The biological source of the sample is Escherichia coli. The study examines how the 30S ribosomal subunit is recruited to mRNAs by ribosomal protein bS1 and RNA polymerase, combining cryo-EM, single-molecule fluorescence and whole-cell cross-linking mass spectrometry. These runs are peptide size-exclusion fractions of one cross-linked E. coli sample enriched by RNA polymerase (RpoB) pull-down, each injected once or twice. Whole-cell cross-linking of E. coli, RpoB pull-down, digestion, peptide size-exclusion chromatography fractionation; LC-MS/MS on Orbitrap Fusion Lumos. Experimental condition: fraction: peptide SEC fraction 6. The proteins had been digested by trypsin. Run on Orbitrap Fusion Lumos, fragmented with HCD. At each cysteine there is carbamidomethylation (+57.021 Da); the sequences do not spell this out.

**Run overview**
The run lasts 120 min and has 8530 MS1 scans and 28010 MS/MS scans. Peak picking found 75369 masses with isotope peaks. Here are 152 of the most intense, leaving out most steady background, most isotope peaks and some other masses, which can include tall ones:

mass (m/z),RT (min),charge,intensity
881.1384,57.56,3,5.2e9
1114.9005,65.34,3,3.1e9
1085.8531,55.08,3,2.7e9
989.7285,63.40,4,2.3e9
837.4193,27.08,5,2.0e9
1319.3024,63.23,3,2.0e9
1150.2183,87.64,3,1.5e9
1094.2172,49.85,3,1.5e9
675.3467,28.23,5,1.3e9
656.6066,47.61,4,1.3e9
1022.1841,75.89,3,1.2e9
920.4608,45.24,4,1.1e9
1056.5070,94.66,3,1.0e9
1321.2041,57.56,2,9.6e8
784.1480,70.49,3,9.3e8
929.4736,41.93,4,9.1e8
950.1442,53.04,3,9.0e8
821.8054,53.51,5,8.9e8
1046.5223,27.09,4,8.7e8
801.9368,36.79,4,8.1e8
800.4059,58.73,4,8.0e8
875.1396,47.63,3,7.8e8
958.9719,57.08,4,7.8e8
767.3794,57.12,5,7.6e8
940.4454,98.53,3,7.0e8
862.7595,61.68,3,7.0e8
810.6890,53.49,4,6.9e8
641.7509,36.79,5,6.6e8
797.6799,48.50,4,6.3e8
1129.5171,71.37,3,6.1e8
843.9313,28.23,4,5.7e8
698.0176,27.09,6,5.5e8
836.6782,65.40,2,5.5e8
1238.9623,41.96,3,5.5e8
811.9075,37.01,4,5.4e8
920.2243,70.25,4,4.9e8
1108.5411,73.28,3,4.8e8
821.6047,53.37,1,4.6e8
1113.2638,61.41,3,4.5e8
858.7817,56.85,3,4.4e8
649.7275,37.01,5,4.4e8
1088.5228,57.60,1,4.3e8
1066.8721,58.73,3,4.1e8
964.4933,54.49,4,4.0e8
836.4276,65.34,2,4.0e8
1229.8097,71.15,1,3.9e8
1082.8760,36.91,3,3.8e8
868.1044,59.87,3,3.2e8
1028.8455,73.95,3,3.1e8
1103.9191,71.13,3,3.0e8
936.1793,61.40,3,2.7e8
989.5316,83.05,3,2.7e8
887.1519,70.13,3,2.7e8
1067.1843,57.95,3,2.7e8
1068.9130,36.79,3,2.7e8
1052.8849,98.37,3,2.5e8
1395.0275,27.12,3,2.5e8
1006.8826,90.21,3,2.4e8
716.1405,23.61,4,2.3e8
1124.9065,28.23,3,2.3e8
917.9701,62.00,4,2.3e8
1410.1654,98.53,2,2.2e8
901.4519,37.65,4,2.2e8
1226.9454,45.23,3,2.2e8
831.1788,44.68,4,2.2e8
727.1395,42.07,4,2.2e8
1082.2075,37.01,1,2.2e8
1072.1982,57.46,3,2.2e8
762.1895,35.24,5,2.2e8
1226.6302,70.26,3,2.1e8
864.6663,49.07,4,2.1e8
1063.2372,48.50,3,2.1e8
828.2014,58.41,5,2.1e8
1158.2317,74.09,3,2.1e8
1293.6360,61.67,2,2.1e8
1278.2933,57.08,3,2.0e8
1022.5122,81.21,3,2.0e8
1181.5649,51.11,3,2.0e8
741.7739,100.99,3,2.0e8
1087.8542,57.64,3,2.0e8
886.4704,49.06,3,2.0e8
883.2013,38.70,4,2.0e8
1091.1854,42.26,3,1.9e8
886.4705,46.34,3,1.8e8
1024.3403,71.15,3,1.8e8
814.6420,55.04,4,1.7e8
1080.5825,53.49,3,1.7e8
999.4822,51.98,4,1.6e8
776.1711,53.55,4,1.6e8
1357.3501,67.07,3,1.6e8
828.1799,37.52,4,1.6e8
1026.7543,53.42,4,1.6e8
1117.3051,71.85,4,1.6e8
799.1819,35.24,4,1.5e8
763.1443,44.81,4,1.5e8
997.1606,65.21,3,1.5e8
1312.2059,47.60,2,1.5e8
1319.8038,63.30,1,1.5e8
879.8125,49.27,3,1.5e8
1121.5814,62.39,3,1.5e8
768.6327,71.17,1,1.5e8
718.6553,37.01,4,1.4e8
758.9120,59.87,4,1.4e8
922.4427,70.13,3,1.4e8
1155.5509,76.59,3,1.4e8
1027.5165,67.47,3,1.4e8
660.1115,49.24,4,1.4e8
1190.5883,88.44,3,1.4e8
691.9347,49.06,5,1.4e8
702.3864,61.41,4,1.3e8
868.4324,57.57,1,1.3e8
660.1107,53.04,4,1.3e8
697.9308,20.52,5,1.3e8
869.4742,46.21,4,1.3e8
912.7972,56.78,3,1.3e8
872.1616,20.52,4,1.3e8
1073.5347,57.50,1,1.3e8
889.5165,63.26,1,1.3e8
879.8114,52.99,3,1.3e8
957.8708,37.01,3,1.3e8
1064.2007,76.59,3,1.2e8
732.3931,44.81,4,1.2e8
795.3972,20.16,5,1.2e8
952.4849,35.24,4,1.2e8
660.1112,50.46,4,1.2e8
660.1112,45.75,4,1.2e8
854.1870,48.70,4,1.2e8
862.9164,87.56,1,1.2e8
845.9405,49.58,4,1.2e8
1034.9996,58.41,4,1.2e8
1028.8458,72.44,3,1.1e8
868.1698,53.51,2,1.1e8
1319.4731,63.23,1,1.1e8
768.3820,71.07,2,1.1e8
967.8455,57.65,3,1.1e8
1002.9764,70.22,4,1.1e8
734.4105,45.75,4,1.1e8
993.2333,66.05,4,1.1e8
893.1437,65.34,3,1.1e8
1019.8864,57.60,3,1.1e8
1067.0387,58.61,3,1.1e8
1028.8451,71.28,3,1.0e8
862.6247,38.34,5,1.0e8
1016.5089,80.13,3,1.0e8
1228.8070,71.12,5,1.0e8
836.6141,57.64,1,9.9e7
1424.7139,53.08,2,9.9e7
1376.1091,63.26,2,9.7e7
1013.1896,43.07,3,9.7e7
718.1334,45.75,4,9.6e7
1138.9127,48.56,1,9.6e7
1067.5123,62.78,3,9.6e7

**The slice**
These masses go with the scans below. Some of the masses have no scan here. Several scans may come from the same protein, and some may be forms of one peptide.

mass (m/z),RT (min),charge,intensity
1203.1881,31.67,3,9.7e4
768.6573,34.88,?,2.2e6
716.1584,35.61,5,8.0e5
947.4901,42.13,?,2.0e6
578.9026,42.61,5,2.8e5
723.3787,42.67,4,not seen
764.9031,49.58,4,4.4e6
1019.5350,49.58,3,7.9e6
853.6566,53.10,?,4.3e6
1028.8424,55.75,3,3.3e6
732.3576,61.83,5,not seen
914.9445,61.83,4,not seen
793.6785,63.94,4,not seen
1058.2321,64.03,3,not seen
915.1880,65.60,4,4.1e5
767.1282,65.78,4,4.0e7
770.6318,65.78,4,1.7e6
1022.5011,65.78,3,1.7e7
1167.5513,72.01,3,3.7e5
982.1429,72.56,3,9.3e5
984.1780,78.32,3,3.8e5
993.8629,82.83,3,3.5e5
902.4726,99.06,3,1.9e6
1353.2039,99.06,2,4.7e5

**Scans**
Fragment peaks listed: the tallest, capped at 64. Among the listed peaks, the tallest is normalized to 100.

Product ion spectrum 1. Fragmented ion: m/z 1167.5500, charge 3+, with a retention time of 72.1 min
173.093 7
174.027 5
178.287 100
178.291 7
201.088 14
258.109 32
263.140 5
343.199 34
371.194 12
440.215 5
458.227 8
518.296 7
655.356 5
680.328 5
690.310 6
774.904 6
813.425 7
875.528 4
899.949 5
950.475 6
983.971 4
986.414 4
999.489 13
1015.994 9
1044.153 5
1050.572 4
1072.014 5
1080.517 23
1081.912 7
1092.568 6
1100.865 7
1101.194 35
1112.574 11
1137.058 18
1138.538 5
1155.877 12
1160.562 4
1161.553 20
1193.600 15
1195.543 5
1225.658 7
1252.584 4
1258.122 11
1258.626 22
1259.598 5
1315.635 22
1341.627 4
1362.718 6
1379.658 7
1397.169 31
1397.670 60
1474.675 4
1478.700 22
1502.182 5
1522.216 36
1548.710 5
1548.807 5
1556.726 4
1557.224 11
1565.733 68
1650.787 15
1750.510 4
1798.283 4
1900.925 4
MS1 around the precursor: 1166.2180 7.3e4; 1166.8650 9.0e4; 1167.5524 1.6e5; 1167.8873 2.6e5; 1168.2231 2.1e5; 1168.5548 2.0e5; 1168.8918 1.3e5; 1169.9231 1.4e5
Leading candidate: AEGISSYYDELIEMTSYWHLLGEGTHTVNGK (99%)
Source protein: Ribonucleoside-diphosphate reductase 1 subunit beta (nrdB, P69925)
Interpreted peaks: y5 = 518.296 | y6 = 655.356 | y8 = 813.425 | y10 = 999.489 | y11 = 1112.574 | y12 = 1225.658 | y13 = 1362.718 | y14 = 1548.807 | y14++ = 774.904 | y16++ = 899.949 | y17++ = 950.475 | y18++ = 1015.994 | y19++ = 1080.517 | y20++ = 1137.058 | y21++ = 1193.600 | y22++ = 1258.122 | y23++ = 1315.635 | y24++ = 1397.169 | y25++ = 1478.700 | y26++ = 1522.216 | y27++ = 1565.733 | y29++ = 1650.787 | y29+++ = 1100.865 | b2 = 201.088 | b3 = 258.109 | b4 = 371.194 | b5 = 458.227 | b9 = 986.414 | b12 = 1341.627 | y27-H2O++ = 1556.726 | y27-NH3++ = 1557.224 | b5-H2O = 440.215 | b7-H2O = 690.310 | a2 = 173.093 | a4 = 343.199 | prec-H2O+++ = 1161.553 | y22++ 13C = 1258.626 | y24++ 13C = 1397.670

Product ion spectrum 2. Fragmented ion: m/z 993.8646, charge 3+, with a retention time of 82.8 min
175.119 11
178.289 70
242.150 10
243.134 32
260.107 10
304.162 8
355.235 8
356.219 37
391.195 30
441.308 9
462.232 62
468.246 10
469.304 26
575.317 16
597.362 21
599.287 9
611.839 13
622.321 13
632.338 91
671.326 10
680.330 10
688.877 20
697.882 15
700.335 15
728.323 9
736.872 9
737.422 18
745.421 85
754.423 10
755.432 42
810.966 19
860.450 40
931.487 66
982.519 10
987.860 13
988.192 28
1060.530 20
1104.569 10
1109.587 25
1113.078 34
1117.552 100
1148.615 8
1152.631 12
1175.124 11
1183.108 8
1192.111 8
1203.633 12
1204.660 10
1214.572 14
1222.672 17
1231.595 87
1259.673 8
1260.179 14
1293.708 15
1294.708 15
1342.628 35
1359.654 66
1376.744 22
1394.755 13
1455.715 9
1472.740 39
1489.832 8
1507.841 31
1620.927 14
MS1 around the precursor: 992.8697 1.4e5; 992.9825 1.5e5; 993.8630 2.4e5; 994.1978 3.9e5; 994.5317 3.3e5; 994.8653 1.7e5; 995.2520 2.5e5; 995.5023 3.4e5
Leading candidate: LELIQGTPQEIATLLQNGEADIGIASER (99%)
Source protein: HTH-type transcriptional regulator cbl (cbl, Q47083)
Interpreted peaks: y1 = 175.119 | y2 = 304.162 | y3 = 391.195 | y4 = 462.232 | y5 = 575.317 | y6 = 632.338 | y7 = 745.421 | y8 = 860.450 | y9 = 931.487 | y10 = 1060.530 | y11 = 1117.552 | y12 = 1231.595 | y13 = 1359.654 | y13++ = 680.330 | y14 = 1472.740 | y14++ = 736.872 | y21++ = 1113.078 | y23++ = 1192.111 | b2 = 243.134 | b3 = 356.219 | b4 = 469.304 | b5 = 597.362 | b7 = 755.432 | b10 = 1109.587 | b11 = 1222.672 | b12 = 1293.708 | b13 = 1394.755 | b14 = 1507.841 | b15 = 1620.927 | y12-NH3 = 1214.572 | y13-NH3 = 1342.628 | y13-H2O++ = 671.326 | y14-NH3 = 1455.715 | y21-NH3++ = 1104.569 | y23-H2O++ = 1183.108 | b7-H2O = 737.422 | b11-H2O = 1204.660 | b13-H2O = 1376.744 | b14-H2O = 1489.832 | a4 = 441.308 | prec-H2O+++ = 987.860 | prec-NH3+++ = 988.192 | internal IQ = 242.150 | internal LIQ = 355.235 | internal PQEI = 468.246 | b12 13C = 1294.708

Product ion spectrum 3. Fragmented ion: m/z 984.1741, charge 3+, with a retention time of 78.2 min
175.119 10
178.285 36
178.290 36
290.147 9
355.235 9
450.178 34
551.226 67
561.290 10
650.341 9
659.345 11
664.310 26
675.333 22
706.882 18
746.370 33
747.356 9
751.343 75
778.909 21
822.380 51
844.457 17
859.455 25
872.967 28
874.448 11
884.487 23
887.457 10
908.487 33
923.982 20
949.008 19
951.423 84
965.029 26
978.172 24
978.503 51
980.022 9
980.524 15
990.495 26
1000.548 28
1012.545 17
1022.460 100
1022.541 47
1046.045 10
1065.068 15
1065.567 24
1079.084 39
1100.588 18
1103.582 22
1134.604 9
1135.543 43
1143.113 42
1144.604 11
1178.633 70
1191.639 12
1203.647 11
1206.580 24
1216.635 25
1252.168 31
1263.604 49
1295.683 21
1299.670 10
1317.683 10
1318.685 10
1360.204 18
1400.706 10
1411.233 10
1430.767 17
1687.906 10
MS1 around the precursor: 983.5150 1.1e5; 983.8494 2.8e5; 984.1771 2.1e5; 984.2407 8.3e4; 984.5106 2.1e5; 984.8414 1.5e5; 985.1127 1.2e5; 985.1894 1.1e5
Leading candidate: LGLASSNLQQGFTLSGLGALAEASLTCDR (99%)
Source protein: Sulfurtransferase TusD (tusD, Q8X883)
Interpreted peaks: y1 = 175.119 | y2 = 290.147 | y3 = 450.178 | y4 = 551.226 | y5 = 664.310 | y6 = 751.343 | y7 = 822.380 | y8 = 951.423 | y9 = 1022.460 | y10 = 1135.543 | y11 = 1206.580 | y12 = 1263.604 | b4 = 355.235 | b9 = 884.487 | b10 = 1012.545 | b12 = 1216.635 | b13 = 1317.683 | b14 = 1430.767 | b17 = 1687.906 | b13-H2O = 1299.670 | prec-H2O+++ = 978.172 | prec-NH3+++ = 978.503 | b13 13C = 1318.685
Apparently also in the isolation window: LEKLDIATGETVEFAEVLMIANGEEVK (3+), giving y5 = 561.290 | y6 = 675.333 | y7 = 746.370 | y8 = 859.455 | y9 = 990.495 | y10 = 1103.582

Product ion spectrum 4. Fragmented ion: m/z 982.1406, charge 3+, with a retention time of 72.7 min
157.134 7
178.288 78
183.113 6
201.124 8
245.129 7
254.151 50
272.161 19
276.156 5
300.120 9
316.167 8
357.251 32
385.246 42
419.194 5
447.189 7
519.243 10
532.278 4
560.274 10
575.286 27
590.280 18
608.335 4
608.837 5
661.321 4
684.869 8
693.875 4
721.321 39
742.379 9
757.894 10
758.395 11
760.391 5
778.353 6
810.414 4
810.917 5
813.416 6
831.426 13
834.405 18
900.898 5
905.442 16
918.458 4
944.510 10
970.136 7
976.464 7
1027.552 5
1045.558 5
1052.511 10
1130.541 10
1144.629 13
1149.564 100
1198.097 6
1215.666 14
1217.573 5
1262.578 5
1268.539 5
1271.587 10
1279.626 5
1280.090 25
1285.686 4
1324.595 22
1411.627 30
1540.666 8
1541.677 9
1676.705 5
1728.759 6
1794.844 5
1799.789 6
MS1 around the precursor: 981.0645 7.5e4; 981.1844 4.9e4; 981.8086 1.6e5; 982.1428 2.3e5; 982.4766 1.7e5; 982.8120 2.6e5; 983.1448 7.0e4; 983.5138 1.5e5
Leading candidate: VTAIPSDFITVASTESCP(+15.99)FAIMANEEK (99%)
Source protein: GMP synthase [glutamine-hydrolyzing] (guaA, P04079)
Interpreted peaks: y2 = 276.156 | y4 = 519.243 | y5 = 590.280 | y6 = 721.321 | y7 = 834.405 | y8 = 905.442 | y9 = 1052.511 | y13 = 1541.677 | y16++ = 900.898 | b2 = 201.124 | b3 = 272.161 | b4 = 385.246 | b8 = 831.426 | b9 = 944.510 | b10 = 1045.558 | b11 = 1144.629 | b12 = 1215.666 | y23-H2O++ = 1271.587 | b2-H2O = 183.113 | b3-H2O = 254.151 | b8-H2O = 813.416 | b10-H2O = 1027.552 | a4 = 357.251 | prec-NH3+++ = 976.464 | internal PSD = 300.120 | internal PSDF = 447.189 | internal PSDFI = 560.274 | internal PSDFIT = 661.321

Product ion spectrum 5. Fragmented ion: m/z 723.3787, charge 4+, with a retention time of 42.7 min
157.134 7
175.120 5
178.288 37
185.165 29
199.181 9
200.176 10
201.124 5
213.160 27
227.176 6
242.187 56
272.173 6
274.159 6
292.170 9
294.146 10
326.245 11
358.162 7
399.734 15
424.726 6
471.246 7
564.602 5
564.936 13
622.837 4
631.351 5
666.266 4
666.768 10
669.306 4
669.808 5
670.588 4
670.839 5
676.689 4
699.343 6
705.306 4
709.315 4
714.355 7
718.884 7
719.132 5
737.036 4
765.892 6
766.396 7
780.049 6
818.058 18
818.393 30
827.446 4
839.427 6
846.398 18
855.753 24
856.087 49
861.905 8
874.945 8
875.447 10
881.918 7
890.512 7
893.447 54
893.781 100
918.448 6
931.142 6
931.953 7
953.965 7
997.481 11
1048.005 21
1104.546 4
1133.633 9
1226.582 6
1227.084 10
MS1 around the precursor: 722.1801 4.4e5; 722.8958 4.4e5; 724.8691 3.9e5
Leading candidate: VLLLDEITSALDESNKHNVNEMIHR (90%)
Source protein: Probable iron export ATP-binding protein FetA (fetA, P77279)
Interpreted peaks: y1 = 175.120 | y14++ = 861.905 | y15++ = 918.448 | y16++ = 953.965 | y17++ = 997.481 | y18++ = 1048.005 | y19++ = 1104.546 | y21++ = 1226.582 | y21+++ = 818.058 | y22+++ = 855.753 | y23+++ = 893.447 | y24+++ = 931.142 | b2 = 213.160 | b3 = 326.245 | a2 = 185.165 | internal LDE = 358.162 | internal LLDE = 471.246 | y21+++ 13C = 818.393 | y22+++ 13C = 856.087 | y23+++ 13C = 893.781 | y21++ 13C = 1227.084

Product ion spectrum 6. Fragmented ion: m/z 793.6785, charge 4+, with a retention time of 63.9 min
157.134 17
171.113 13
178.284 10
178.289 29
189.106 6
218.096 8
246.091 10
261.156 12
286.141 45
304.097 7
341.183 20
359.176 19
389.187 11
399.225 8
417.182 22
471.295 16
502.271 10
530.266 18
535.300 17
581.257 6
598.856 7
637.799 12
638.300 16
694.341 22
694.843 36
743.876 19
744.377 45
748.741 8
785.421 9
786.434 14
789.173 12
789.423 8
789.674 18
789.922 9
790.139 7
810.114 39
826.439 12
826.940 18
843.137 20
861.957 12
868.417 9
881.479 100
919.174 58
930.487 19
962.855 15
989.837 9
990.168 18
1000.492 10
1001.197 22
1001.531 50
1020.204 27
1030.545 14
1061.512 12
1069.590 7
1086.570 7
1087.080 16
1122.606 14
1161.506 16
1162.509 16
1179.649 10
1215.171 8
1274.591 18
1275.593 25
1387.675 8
Leading candidate: LGDMIDVALAISLHAPNDEIRDEIVPINK (99%)
Source protein: Dual-specificity RNA methyltransferase RlmN (rlmN, Q8XAA4)
Interpreted peaks: y2 = 261.156 | y4 = 471.295 | y10++ = 598.856 | y14++ = 826.439 | y15++ = 861.957 | y16++ = 930.487 | y18++ = 1030.545 | y19++ = 1087.080 | y20++ = 1122.606 | y20+++ = 748.741 | y21+++ = 786.434 | y22+++ = 810.114 | y23+++ = 843.137 | y24+++ = 881.479 | y25+++ = 919.174 | y26+++ = 962.855 | y27+++ = 1001.197 | y28+++ = 1020.204 | b2 = 171.113 | b3 = 286.141 | b4 = 417.182 | b5 = 530.266 | a4 = 389.187 | a5 = 502.271 | prec-H2O++++ = 789.173 | prec-NH3++++ = 789.423 | internal GDM = 304.097 | internal IDVA = 399.225 | prec-NH3++++ 13C = 789.674 | prec-NH3++++ 13C2 = 789.922 | y14++ 13C = 826.940 | y27+++ 13C = 1001.531

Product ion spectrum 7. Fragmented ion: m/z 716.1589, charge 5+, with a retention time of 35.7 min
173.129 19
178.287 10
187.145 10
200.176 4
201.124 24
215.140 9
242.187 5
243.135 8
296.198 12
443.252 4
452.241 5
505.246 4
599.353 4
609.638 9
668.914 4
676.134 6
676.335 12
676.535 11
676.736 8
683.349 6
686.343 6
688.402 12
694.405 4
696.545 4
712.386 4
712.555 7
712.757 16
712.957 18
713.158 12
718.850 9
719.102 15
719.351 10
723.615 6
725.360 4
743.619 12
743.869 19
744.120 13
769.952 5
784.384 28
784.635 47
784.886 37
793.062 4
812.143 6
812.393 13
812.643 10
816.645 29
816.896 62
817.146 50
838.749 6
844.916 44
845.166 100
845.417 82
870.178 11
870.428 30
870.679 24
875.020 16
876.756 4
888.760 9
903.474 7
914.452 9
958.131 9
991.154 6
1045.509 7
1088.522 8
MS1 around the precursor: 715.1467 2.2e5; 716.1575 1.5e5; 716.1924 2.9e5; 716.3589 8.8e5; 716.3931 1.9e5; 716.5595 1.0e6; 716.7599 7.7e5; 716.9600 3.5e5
Leading candidate: VTIEYVMLDHVNDGTEHAHQLAELLKDTPCK (90%)
Source protein: Dual-specificity RNA methyltransferase RlmN (rlmN, Q8XAA4)
Interpreted peaks: y4 = 505.246 | y18+++ = 683.349 | y23+++ = 876.756 | y24+++ = 914.452 | y25+++ = 958.131 | y26+++ = 991.154 | y27+++ = 1045.509 | y28+++ = 1088.522 | y29^5 = 676.134 | b2 = 201.124 | b4 = 443.252 | b3-H2O = 296.198 | a2 = 173.129 | prec-H2O^5 = 712.555 | prec-NH3^5 = 712.757 | y29^5 13C = 676.335 | y29^5 13C2 = 676.535 | y29^5 13C3 = 676.736 | prec-NH3^5 13C = 712.957 | prec-NH3^5 13C2 = 713.158

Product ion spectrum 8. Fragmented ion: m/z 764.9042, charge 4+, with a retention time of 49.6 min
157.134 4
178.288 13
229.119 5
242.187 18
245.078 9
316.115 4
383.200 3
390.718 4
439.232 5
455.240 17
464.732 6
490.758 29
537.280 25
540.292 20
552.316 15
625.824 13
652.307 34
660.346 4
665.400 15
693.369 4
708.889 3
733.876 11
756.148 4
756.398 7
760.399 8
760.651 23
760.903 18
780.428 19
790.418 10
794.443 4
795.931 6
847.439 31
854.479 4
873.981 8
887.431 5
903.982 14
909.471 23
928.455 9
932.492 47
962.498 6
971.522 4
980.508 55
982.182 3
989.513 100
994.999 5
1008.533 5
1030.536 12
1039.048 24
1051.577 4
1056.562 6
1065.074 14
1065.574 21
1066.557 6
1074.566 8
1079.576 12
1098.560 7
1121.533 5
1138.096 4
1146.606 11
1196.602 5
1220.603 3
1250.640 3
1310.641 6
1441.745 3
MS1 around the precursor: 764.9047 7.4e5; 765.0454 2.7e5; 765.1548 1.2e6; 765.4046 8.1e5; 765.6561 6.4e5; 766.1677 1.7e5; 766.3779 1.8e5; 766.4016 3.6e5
Leading candidate: HTTVLLDEAVNGLNIRPDGIYIDGTFGR (99%)
Source protein: Ribosomal RNA small subunit methyltransferase H (rsmH, P60391)
Interpreted peaks: y5 = 537.280 | y6 = 652.307 | y7++ = 383.200 | y8 = 928.455 | y8++ = 464.732 | y10 = 1098.560 | y12 = 1310.641 | y13++ = 733.876 | y14++ = 790.418 | y15++ = 847.439 | y16++ = 903.982 | y17++ = 932.492 | y18++ = 989.513 | y19++ = 1039.048 | y20++ = 1074.566 | y22++ = 1196.602 | b4 = 439.232 | b5 = 552.316 | b6 = 665.400 | b7 = 780.428 | b7++ = 390.718 | b8 = 909.471 | b8++ = 455.240 | b9 = 980.508 | b9++ = 490.758 | b10 = 1079.576 | b10++ = 540.292 | b12 = 1250.640 | b12++ = 625.824 | b15++ = 795.931 | b16++ = 873.981 | b19++ = 1008.533 | b20++ = 1065.074 | b21++ = 1146.606 | b27++ = 1441.745 | y19-NH3++ = 1030.536 | b9-H2O = 962.498 | b20-NH3++ = 1056.562 | b21-NH3++ = 1138.096 | a10 = 1051.577 | prec-H2O++++ = 760.399 | prec-NH3++++ = 760.651 | internal LD = 229.119 | internal DE = 245.078 | internal DEA = 316.115 | prec-NH3++++ 13C = 760.903 | b20++ 13C = 1065.574

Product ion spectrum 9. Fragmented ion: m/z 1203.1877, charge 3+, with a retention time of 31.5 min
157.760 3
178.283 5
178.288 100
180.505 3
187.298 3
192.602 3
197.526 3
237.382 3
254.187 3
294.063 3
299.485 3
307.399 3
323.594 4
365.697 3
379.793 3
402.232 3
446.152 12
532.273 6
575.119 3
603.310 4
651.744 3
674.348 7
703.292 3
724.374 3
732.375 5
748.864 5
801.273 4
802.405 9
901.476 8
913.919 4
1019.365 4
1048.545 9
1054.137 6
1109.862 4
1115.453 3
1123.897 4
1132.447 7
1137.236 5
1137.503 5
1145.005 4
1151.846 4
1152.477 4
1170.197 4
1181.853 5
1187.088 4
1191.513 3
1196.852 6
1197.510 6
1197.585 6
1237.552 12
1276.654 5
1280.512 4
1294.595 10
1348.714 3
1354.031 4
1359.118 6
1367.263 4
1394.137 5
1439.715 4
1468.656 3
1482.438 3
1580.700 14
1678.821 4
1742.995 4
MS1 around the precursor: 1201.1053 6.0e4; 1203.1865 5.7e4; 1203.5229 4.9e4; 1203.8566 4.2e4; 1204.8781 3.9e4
Leading candidate: SGADDPEM(+15.99)AEIAEECKQECYDLFVQAAQQEK selected as M+2 (85%); alternatively another sequence or form (15%)
Source protein: Ribonucleoside-diphosphate reductase 1 subunit beta (nrdB, P69925)
Interpreted peaks: y4 = 532.273 | y5 = 603.310 | y6 = 674.348 | y7 = 802.405 | y8 = 901.476 | y9 = 1048.545 | y11 = 1276.654 | y12 = 1439.715 | y18++ = 1137.503 | y20++ = 1237.552 | y23++ = 1394.137 | y26++ = 1580.700 | b5 = 446.152 | b10 = 1019.365 | b11 = 1132.447 | b8-H2O = 801.273 | prec-NH3+++ = 1196.852

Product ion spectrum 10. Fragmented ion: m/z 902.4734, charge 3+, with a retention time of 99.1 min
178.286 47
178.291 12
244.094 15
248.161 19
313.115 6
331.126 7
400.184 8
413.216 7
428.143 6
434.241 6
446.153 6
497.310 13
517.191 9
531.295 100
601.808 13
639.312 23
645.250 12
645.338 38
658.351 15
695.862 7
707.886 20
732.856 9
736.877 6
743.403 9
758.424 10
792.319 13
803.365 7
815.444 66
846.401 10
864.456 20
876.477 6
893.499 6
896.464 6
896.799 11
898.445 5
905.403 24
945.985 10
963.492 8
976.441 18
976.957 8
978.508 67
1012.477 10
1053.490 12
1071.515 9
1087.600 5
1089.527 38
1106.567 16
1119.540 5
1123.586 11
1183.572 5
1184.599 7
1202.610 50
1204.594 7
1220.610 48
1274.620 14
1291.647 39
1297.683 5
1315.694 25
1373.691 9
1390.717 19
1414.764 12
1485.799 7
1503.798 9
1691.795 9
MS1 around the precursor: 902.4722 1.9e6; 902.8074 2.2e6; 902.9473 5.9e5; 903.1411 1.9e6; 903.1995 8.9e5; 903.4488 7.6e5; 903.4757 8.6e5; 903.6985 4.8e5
Leading candidate: GDASDAQFIALLIVANQYGLNPWTK (99%)
Source protein: Phage recombination protein Bet (ECs_1175, A0A0H3JHA6)
Interpreted peaks: y2 = 248.161 | y3 = 434.241 | y4 = 531.295 | y5 = 645.338 | y6 = 758.424 | y7 = 815.444 | y8 = 978.508 | y9 = 1106.567 | y10 = 1220.610 | y11 = 1291.647 | y12 = 1390.717 | y12++ = 695.862 | y13 = 1503.798 | b3 = 244.094 | b4 = 331.126 | b5 = 446.153 | b6 = 517.191 | b7 = 645.250 | b8 = 792.319 | b9 = 905.403 | b10 = 976.441 | b11 = 1089.527 | b12 = 1202.610 | b13 = 1315.694 | b14 = 1414.764 | b15 = 1485.799 | y10-H2O++ = 601.808 | y11-NH3 = 1274.620 | y12-NH3 = 1373.691 | y13-H2O++ = 743.403 | b4-H2O = 313.115 | b5-H2O = 428.143 | b11-H2O = 1071.515 | b12-H2O = 1184.599 | b13-H2O = 1297.683 | prec-H2O+++ = 896.464 | prec-NH3+++ = 896.799 | internal VANQ = 413.216

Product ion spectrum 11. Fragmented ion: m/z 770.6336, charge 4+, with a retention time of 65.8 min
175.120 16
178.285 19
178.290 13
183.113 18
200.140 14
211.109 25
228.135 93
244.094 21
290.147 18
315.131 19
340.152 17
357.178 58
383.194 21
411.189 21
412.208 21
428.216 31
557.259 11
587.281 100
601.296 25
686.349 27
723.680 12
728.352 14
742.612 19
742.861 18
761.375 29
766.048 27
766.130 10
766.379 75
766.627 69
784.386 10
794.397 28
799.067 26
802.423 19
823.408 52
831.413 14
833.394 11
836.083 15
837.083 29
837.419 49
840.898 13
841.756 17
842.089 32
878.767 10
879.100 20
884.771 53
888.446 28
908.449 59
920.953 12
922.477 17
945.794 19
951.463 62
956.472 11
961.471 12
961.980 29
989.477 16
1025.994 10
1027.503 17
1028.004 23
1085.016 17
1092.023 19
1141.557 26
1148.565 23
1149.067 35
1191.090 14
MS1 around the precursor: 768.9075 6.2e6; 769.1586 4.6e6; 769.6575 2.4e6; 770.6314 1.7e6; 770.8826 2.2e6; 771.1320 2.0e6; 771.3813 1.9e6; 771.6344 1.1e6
Leading candidate: no reliable match

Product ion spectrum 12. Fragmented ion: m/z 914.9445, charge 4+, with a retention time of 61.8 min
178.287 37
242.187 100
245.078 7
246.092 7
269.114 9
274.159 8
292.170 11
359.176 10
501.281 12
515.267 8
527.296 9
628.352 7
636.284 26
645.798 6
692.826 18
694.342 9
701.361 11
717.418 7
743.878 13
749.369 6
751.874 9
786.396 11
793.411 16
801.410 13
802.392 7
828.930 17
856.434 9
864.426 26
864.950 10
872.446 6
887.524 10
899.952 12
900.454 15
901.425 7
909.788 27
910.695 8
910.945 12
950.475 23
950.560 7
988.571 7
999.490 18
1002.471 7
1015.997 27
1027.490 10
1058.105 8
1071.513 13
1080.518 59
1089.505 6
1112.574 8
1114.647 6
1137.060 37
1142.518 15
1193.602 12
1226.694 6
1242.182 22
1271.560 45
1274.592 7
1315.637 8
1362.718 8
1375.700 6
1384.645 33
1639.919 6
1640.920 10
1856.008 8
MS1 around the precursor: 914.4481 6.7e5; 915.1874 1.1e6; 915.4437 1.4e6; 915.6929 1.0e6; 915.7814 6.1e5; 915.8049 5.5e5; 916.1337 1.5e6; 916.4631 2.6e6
Against scan 1, the neutral mass is about 156.12 Da heavier. The peaks in common include scan 1's y13, y16++, y17++, y18++, y19++, y20++, y21++ and y23++. Shifted by that mass: that scan's b9 to 1142.518 (b10 here).
Leading candidate: RAEGISSYYDELIEMTSYWHLLGEGTHTVNGK (90%)
Source protein: Ribonucleoside-diphosphate reductase 1 subunit beta (nrdB, P69925)
Interpreted peaks: y10 = 999.490 | y11 = 1112.574 | y13 = 1362.718 | y15++ = 856.434 | y16++ = 899.952 | y17++ = 950.475 | y18++ = 1015.997 | y19++ = 1080.518 | y20++ = 1137.060 | y21++ = 1193.602 | y23++ = 1315.637 | b5 = 527.296 | b7 = 701.361 | b8 = 864.426 | b9 = 1027.490 | b10 = 1142.518 | b11 = 1271.560 | b11++ = 636.284 | b12 = 1384.645 | b12++ = 692.826 | b13++ = 749.369 | y19-H2O++ = 1071.513 | prec-NH3++++ = 910.695 | internal DE = 245.078 | y16++ 13C = 900.454 | prec-NH3++++ 13C = 910.945

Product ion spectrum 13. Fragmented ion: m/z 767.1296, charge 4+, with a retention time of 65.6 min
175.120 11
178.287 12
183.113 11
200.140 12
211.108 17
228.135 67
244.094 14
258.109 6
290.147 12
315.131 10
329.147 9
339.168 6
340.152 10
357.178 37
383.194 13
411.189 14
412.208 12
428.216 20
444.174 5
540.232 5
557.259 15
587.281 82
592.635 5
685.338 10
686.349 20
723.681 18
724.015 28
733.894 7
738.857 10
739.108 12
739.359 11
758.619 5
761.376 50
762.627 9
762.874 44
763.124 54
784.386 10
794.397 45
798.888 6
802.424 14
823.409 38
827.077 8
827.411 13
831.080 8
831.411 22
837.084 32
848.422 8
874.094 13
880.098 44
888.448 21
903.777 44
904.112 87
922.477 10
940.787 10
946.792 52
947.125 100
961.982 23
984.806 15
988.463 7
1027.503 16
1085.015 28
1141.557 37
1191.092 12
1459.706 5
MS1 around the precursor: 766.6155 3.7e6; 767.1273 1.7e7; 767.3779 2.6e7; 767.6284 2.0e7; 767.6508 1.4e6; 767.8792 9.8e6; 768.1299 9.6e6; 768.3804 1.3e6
Leading candidate: LNEAEQVLDMFGDHFGLNIVHVPAEDR (99%)
Source protein: GMP synthase [glutamine-hydrolyzing] (guaA, P04079)
Interpreted peaks: y1 = 175.120 | y2 = 290.147 | y5 = 587.281 | y6 = 686.349 | y7 = 823.409 | y7++ = 412.208 | y8 = 922.477 | y13++ = 733.894 | y14++ = 802.424 | y16++ = 888.448 | y16+++ = 592.635 | y17++ = 961.982 | y18++ = 1027.503 | y18+++ = 685.338 | y19++ = 1085.015 | y19+++ = 723.681 | y20++ = 1141.557 | y20+++ = 761.376 | y21++ = 1191.092 | y21+++ = 794.397 | y22+++ = 837.084 | y23+++ = 880.098 | y24+++ = 903.777 | y25+++ = 946.792 | y26+++ = 984.806 | y26++++ = 738.857 | b2 = 228.135 | b3 = 357.178 | b4 = 428.216 | b5 = 557.259 | b7 = 784.386 | b22+++ = 827.077 | b2-NH3 = 211.108 | b3-H2O = 339.168 | b3-NH3 = 340.152 | b4-NH3 = 411.189 | b5-NH3 = 540.232 | a2 = 200.140 | prec-H2O++++ = 762.627 | prec-NH3++++ = 762.874 | internal NE = 244.094 | internal EQ = 258.109 | internal NEA = 315.131 | internal AEQ = 329.147 | internal NEAE = 444.174 | y19+++ 13C = 724.015 | y26++++ 13C = 739.108 | y26++++ 13C2 = 739.359 | prec-NH3++++ 13C = 763.124 | b22+++ 13C = 827.411 | y24+++ 13C = 904.112 | y25+++ 13C = 947.125

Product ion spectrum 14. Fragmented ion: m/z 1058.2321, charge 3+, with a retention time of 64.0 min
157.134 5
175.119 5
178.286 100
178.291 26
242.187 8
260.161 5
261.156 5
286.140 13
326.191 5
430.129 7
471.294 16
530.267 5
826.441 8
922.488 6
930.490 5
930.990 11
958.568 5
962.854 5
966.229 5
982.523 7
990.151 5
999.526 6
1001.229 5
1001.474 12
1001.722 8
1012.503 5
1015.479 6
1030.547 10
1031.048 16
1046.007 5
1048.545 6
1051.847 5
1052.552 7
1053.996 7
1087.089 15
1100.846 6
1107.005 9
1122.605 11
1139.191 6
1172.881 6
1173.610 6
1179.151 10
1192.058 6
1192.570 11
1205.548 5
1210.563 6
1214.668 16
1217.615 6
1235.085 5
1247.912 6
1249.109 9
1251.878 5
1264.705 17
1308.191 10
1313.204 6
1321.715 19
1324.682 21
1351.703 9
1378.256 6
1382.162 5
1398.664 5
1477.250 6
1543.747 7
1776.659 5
Leading candidate: LGDMIDVALAISLHAPNDEIRDEIVPINK selected as M+1 (90%)
Source protein: Dual-specificity RNA methyltransferase RlmN (rlmN, Q8XAA4)
Interpreted peaks: y2 = 261.156 | y4 = 471.294 | y14++ = 826.441 | y16++ = 930.490 | y18++ = 1030.547 | y19++ = 1087.089 | y20++ = 1122.605 | y21++ = 1179.151 | y22++ = 1214.668 | y24++ = 1321.715 | y25++ = 1378.256 | y26+++ = 962.854 | b3 = 286.140 | b5 = 530.267 | b10 = 999.526 | y24-NH3++ = 1313.204 | y16++ 13C = 930.990 | y18++ 13C = 1031.048

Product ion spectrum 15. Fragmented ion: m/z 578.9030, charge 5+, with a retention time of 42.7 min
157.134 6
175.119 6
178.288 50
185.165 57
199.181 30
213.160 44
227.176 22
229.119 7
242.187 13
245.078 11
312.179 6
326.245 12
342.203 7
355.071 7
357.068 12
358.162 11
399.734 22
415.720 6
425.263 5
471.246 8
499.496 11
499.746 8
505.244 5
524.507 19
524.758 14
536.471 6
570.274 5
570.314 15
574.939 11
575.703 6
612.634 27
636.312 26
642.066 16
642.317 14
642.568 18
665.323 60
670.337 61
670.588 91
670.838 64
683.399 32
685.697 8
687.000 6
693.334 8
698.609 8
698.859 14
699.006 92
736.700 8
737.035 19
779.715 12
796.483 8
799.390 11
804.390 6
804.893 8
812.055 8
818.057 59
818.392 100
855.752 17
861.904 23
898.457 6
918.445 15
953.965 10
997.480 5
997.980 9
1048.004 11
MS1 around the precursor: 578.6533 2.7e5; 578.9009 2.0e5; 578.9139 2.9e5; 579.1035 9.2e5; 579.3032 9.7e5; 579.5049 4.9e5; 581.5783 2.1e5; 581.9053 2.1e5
The same neutral mass as scan 5, in a different charge state and at about the same time. The peaks in common include scan 5's y1, y14++, y15++, y16++, y17++, y18++, y21+++ and y22+++.
Leading candidate: VLLLDEITSALDESNKHNVNEMIHR (99%)
Source protein: Probable iron export ATP-binding protein FetA (fetA, P77279)
Interpreted peaks: y1 = 175.119 | y2 = 312.179 | y3 = 425.263 | y5+++ = 229.119 | y6 = 799.390 | y7 = 898.457 | y13++ = 804.390 | y14++ = 861.904 | y14+++ = 574.939 | y15++ = 918.445 | y15+++ = 612.634 | y16++ = 953.965 | y16+++ = 636.312 | y17++ = 997.480 | y17+++ = 665.323 | y18++ = 1048.004 | y18+++ = 699.006 | y19+++ = 736.700 | y20+++ = 779.715 | y21+++ = 818.057 | y22+++ = 855.752 | y23^5 = 536.471 | b2 = 213.160 | b3 = 326.245 | b6 = 683.399 | b7 = 796.483 | a2 = 185.165 | internal LL-CO = 199.181 | internal LL = 227.176 | internal DE = 245.078 | internal LLD = 342.203 | internal LDE = 358.162 | internal LLDE = 471.246 | y19+++ 13C = 737.035 | y13++ 13C = 804.893 | y21+++ 13C = 818.392 | y17++ 13C = 997.980

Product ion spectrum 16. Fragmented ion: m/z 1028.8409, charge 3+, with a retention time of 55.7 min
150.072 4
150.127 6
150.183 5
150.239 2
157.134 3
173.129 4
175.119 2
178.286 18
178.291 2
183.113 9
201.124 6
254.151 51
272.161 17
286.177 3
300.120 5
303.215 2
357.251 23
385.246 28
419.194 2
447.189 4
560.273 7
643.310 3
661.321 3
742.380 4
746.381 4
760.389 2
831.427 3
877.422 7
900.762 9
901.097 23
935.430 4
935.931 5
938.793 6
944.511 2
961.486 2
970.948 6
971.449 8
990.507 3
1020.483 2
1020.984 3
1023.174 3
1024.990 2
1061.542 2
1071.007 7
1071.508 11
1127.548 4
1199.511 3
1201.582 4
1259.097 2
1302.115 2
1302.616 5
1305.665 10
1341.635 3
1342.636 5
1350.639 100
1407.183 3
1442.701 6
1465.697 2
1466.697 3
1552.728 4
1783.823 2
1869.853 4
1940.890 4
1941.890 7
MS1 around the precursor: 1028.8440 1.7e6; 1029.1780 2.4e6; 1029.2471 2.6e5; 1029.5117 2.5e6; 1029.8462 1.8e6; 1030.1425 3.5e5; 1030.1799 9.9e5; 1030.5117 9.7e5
Against scan 4, the neutral mass is about 140.10 Da heavier. Recurring here: scan 4's b2, b3, b4, b8 and b9. Moved by the same mass, divided by the ion's charge: scan 4's y16++ to 970.948 (y17++ here).
Leading candidate: VTAIPSDFITVASTESCPFAIMANEEKR (99%)
Source protein: GMP synthase [glutamine-hydrolyzing] (guaA, P04079)
Interpreted peaks: y1 = 175.119 | y2 = 303.215 | y6 = 746.381 | y7 = 877.422 | y8 = 990.507 | y9 = 1061.542 | y11 = 1305.665 | y12 = 1465.697 | y13 = 1552.728 | y16 = 1869.853 | y16++ = 935.430 | y17 = 1940.890 | y17++ = 970.948 | y18++ = 1020.483 | y19++ = 1071.007 | y20++ = 1127.548 | y23++ = 1302.115 | y24++ = 1350.639 | y25++ = 1407.183 | y26++ = 1442.701 | b2 = 201.124 | b3 = 272.161 | b4 = 385.246 | b8 = 831.427 | b9 = 944.511 | y24-H2O++ = 1341.635 | b2-H2O = 183.113 | b3-H2O = 254.151 | a2 = 173.129 | a4 = 357.251 | prec-NH3+++ = 1023.174 | internal TAI = 286.177 | internal PSD = 300.120 | internal PSDF = 447.189 | internal PSDFI = 560.273 | internal PSDFIT = 661.321 | y16++ 13C = 935.931 | y17++ 13C = 971.449 | y18++ 13C = 1020.984 | y19++ 13C = 1071.508 | y23++ 13C = 1302.616 | y12 13C = 1466.697 | y17 13C = 1941.890

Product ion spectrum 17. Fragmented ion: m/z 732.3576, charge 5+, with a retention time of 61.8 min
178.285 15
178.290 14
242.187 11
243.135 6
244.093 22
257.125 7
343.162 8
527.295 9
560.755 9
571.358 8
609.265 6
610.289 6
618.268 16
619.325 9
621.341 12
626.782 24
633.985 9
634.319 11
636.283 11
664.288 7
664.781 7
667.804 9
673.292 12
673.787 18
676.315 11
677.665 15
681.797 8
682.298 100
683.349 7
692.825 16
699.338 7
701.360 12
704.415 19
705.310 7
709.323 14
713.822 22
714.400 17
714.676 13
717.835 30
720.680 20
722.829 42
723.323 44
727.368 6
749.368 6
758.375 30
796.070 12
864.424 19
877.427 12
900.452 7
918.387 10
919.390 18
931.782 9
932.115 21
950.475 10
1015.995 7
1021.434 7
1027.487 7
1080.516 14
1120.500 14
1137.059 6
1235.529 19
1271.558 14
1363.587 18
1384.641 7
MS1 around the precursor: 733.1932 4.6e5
Leading candidate: RAEGISSYYDELIEMTSYWHLLGEGTHTVNGK selected as M+1 (90%)
Source protein: Ribonucleoside-diphosphate reductase 1 subunit beta (nrdB, P69925)
Interpreted peaks: y17++ = 950.475 | y17+++ = 633.985 | y18++ = 1015.995 | y18+++ = 677.665 | y19++ = 1080.516 | y19+++ = 720.680 | y20++ = 1137.059 | y20+++ = 758.375 | y21+++ = 796.070 | y23+++ = 877.427 | y24+++ = 931.782 | b5 = 527.295 | b7 = 701.360 | b8 = 864.424 | b9 = 1027.487 | b11 = 1271.558 | b11++ = 636.283 | b12 = 1384.641 | b12++ = 692.825 | b13++ = 749.368 | b7-H2O = 683.349 | internal GEG = 244.093 | y17+++ 13C = 634.319 | y24+++ 13C = 932.115

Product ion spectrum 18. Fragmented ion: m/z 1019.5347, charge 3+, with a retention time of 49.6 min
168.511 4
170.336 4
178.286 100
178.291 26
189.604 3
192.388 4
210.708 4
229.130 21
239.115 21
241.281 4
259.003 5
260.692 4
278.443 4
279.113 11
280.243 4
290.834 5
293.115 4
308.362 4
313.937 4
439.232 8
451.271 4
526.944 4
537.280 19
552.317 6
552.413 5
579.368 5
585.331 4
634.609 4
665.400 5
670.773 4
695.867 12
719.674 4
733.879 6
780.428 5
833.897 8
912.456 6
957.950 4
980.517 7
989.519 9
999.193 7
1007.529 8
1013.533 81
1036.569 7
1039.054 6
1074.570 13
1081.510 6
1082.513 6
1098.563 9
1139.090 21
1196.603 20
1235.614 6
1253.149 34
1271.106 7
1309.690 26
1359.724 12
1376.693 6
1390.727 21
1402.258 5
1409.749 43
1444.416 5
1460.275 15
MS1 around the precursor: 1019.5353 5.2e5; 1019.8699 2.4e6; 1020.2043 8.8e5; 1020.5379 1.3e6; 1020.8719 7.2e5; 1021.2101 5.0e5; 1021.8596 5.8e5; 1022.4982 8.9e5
The same neutral mass as scan 8, in a different charge state and at about the same time. The peaks in common include that scan's b9, y5, y10, y13++, y18++, y19++, y20++ and y22++.
Leading candidate: HTTVLLDEAVNGLNIRPDGIYIDGTFGR (90%)
Source protein: Ribosomal RNA small subunit methyltransferase H (rsmH, P60391)
Interpreted peaks: y5 = 537.280 | y10 = 1098.563 | y13++ = 733.879 | y18++ = 989.519 | y19++ = 1039.054 | y20++ = 1074.570 | y21++ = 1139.090 | y22++ = 1196.603 | y23++ = 1253.149 | y24++ = 1309.690 | y26++ = 1409.749 | y27++ = 1460.275 | b2 = 239.115 | b4 = 439.232 | b5 = 552.317 | b6 = 665.400 | b7 = 780.428 | b9 = 980.517 | prec-H2O+++ = 1013.533

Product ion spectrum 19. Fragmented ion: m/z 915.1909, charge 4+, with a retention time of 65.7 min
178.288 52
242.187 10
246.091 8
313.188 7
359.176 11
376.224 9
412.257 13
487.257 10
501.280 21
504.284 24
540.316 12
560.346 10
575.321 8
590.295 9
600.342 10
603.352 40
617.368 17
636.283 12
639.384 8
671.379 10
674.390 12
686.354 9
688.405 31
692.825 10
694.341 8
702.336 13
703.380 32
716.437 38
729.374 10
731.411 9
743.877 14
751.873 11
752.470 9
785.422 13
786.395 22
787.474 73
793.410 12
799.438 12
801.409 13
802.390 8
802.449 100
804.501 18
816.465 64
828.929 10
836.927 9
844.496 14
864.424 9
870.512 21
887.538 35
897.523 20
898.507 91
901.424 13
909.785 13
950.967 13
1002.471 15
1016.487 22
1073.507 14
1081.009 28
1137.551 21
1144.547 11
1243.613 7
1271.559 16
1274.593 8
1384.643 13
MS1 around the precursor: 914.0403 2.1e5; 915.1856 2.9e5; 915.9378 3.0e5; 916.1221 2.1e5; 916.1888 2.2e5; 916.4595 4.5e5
Leading candidate: not identified

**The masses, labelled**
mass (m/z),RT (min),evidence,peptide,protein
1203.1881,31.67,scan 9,SGADDPEM(+15.99)AEIAEECKQECYDLFVQAAQQEK selected as M+2,nrdB
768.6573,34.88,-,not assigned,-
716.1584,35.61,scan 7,VTIEYVMLDHVNDGTEHAHQLAELLKDTPCK,rlmN
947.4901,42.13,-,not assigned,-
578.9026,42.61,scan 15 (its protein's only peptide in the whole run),VLLLDEITSALDESNKHNVNEMIHR,fetA (rests on one peptide)
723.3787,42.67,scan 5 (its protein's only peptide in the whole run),VLLLDEITSALDESNKHNVNEMIHR,fetA (rests on one peptide)
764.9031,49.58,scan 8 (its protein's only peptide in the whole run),HTTVLLDEAVNGLNIRPDGIYIDGTFGR,rsmH (rests on one peptide)
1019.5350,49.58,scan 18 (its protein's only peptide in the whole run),HTTVLLDEAVNGLNIRPDGIYIDGTFGR,rsmH (rests on one peptide)
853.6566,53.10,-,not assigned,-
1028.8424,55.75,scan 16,VTAIPSDFITVASTESCPFAIMANEEKR,guaA
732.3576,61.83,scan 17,RAEGISSYYDELIEMTSYWHLLGEGTHTVNGK selected as M+1,nrdB
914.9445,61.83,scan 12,RAEGISSYYDELIEMTSYWHLLGEGTHTVNGK,nrdB
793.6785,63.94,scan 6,LGDMIDVALAISLHAPNDEIRDEIVPINK,rlmN
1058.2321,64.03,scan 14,LGDMIDVALAISLHAPNDEIRDEIVPINK selected as M+1,rlmN
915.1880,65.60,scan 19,not assigned,-
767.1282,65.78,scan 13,LNEAEQVLDMFGDHFGLNIVHVPAEDR,guaA
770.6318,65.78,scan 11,not assigned,-
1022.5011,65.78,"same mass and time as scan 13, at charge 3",LNEAEQVLDMFGDHFGLNIVHVPAEDR,guaA
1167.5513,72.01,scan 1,AEGISSYYDELIEMTSYWHLLGEGTHTVNGK,nrdB
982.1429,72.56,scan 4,VTAIPSDFITVASTESCP(+15.99)FAIMANEEK,guaA
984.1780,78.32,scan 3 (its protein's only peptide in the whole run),LGLASSNLQQGFTLSGLGALAEASLTCDR,tusD (rests on one peptide)
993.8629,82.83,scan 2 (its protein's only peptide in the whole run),LELIQGTPQEIATLLQNGEADIGIASER,cbl (rests on one peptide)
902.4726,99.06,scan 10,GDASDAQFIALLIVANQYGLNPWTK,Phage recombination protein Bet (A0A0H3JHA6)
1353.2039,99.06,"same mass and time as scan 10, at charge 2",GDASDAQFIALLIVANQYGLNPWTK,Phage recombination protein Bet (A0A0H3JHA6)

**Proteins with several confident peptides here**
- Scans 1, 9, 12 and 17: 3 peptides of Ribonucleoside-diphosphate reductase 1 subunit beta (nrdB, P69925). These scans cover residues 150-181 and 255-285 of its 376 residues.
- Scans 4, 13 and 16: 3 peptides of GMP synthase [glutamine-hydrolyzing] (guaA, P04079). These scans cover residues 147-174 and 267-293 of its 525 residues.
- Scans 6, 7 and 14: 2 peptides of Dual-specificity RNA methyltransferase RlmN (rlmN, Q8XAA4). These scans cover residues 222-250 and 275-305 of its 384 residues.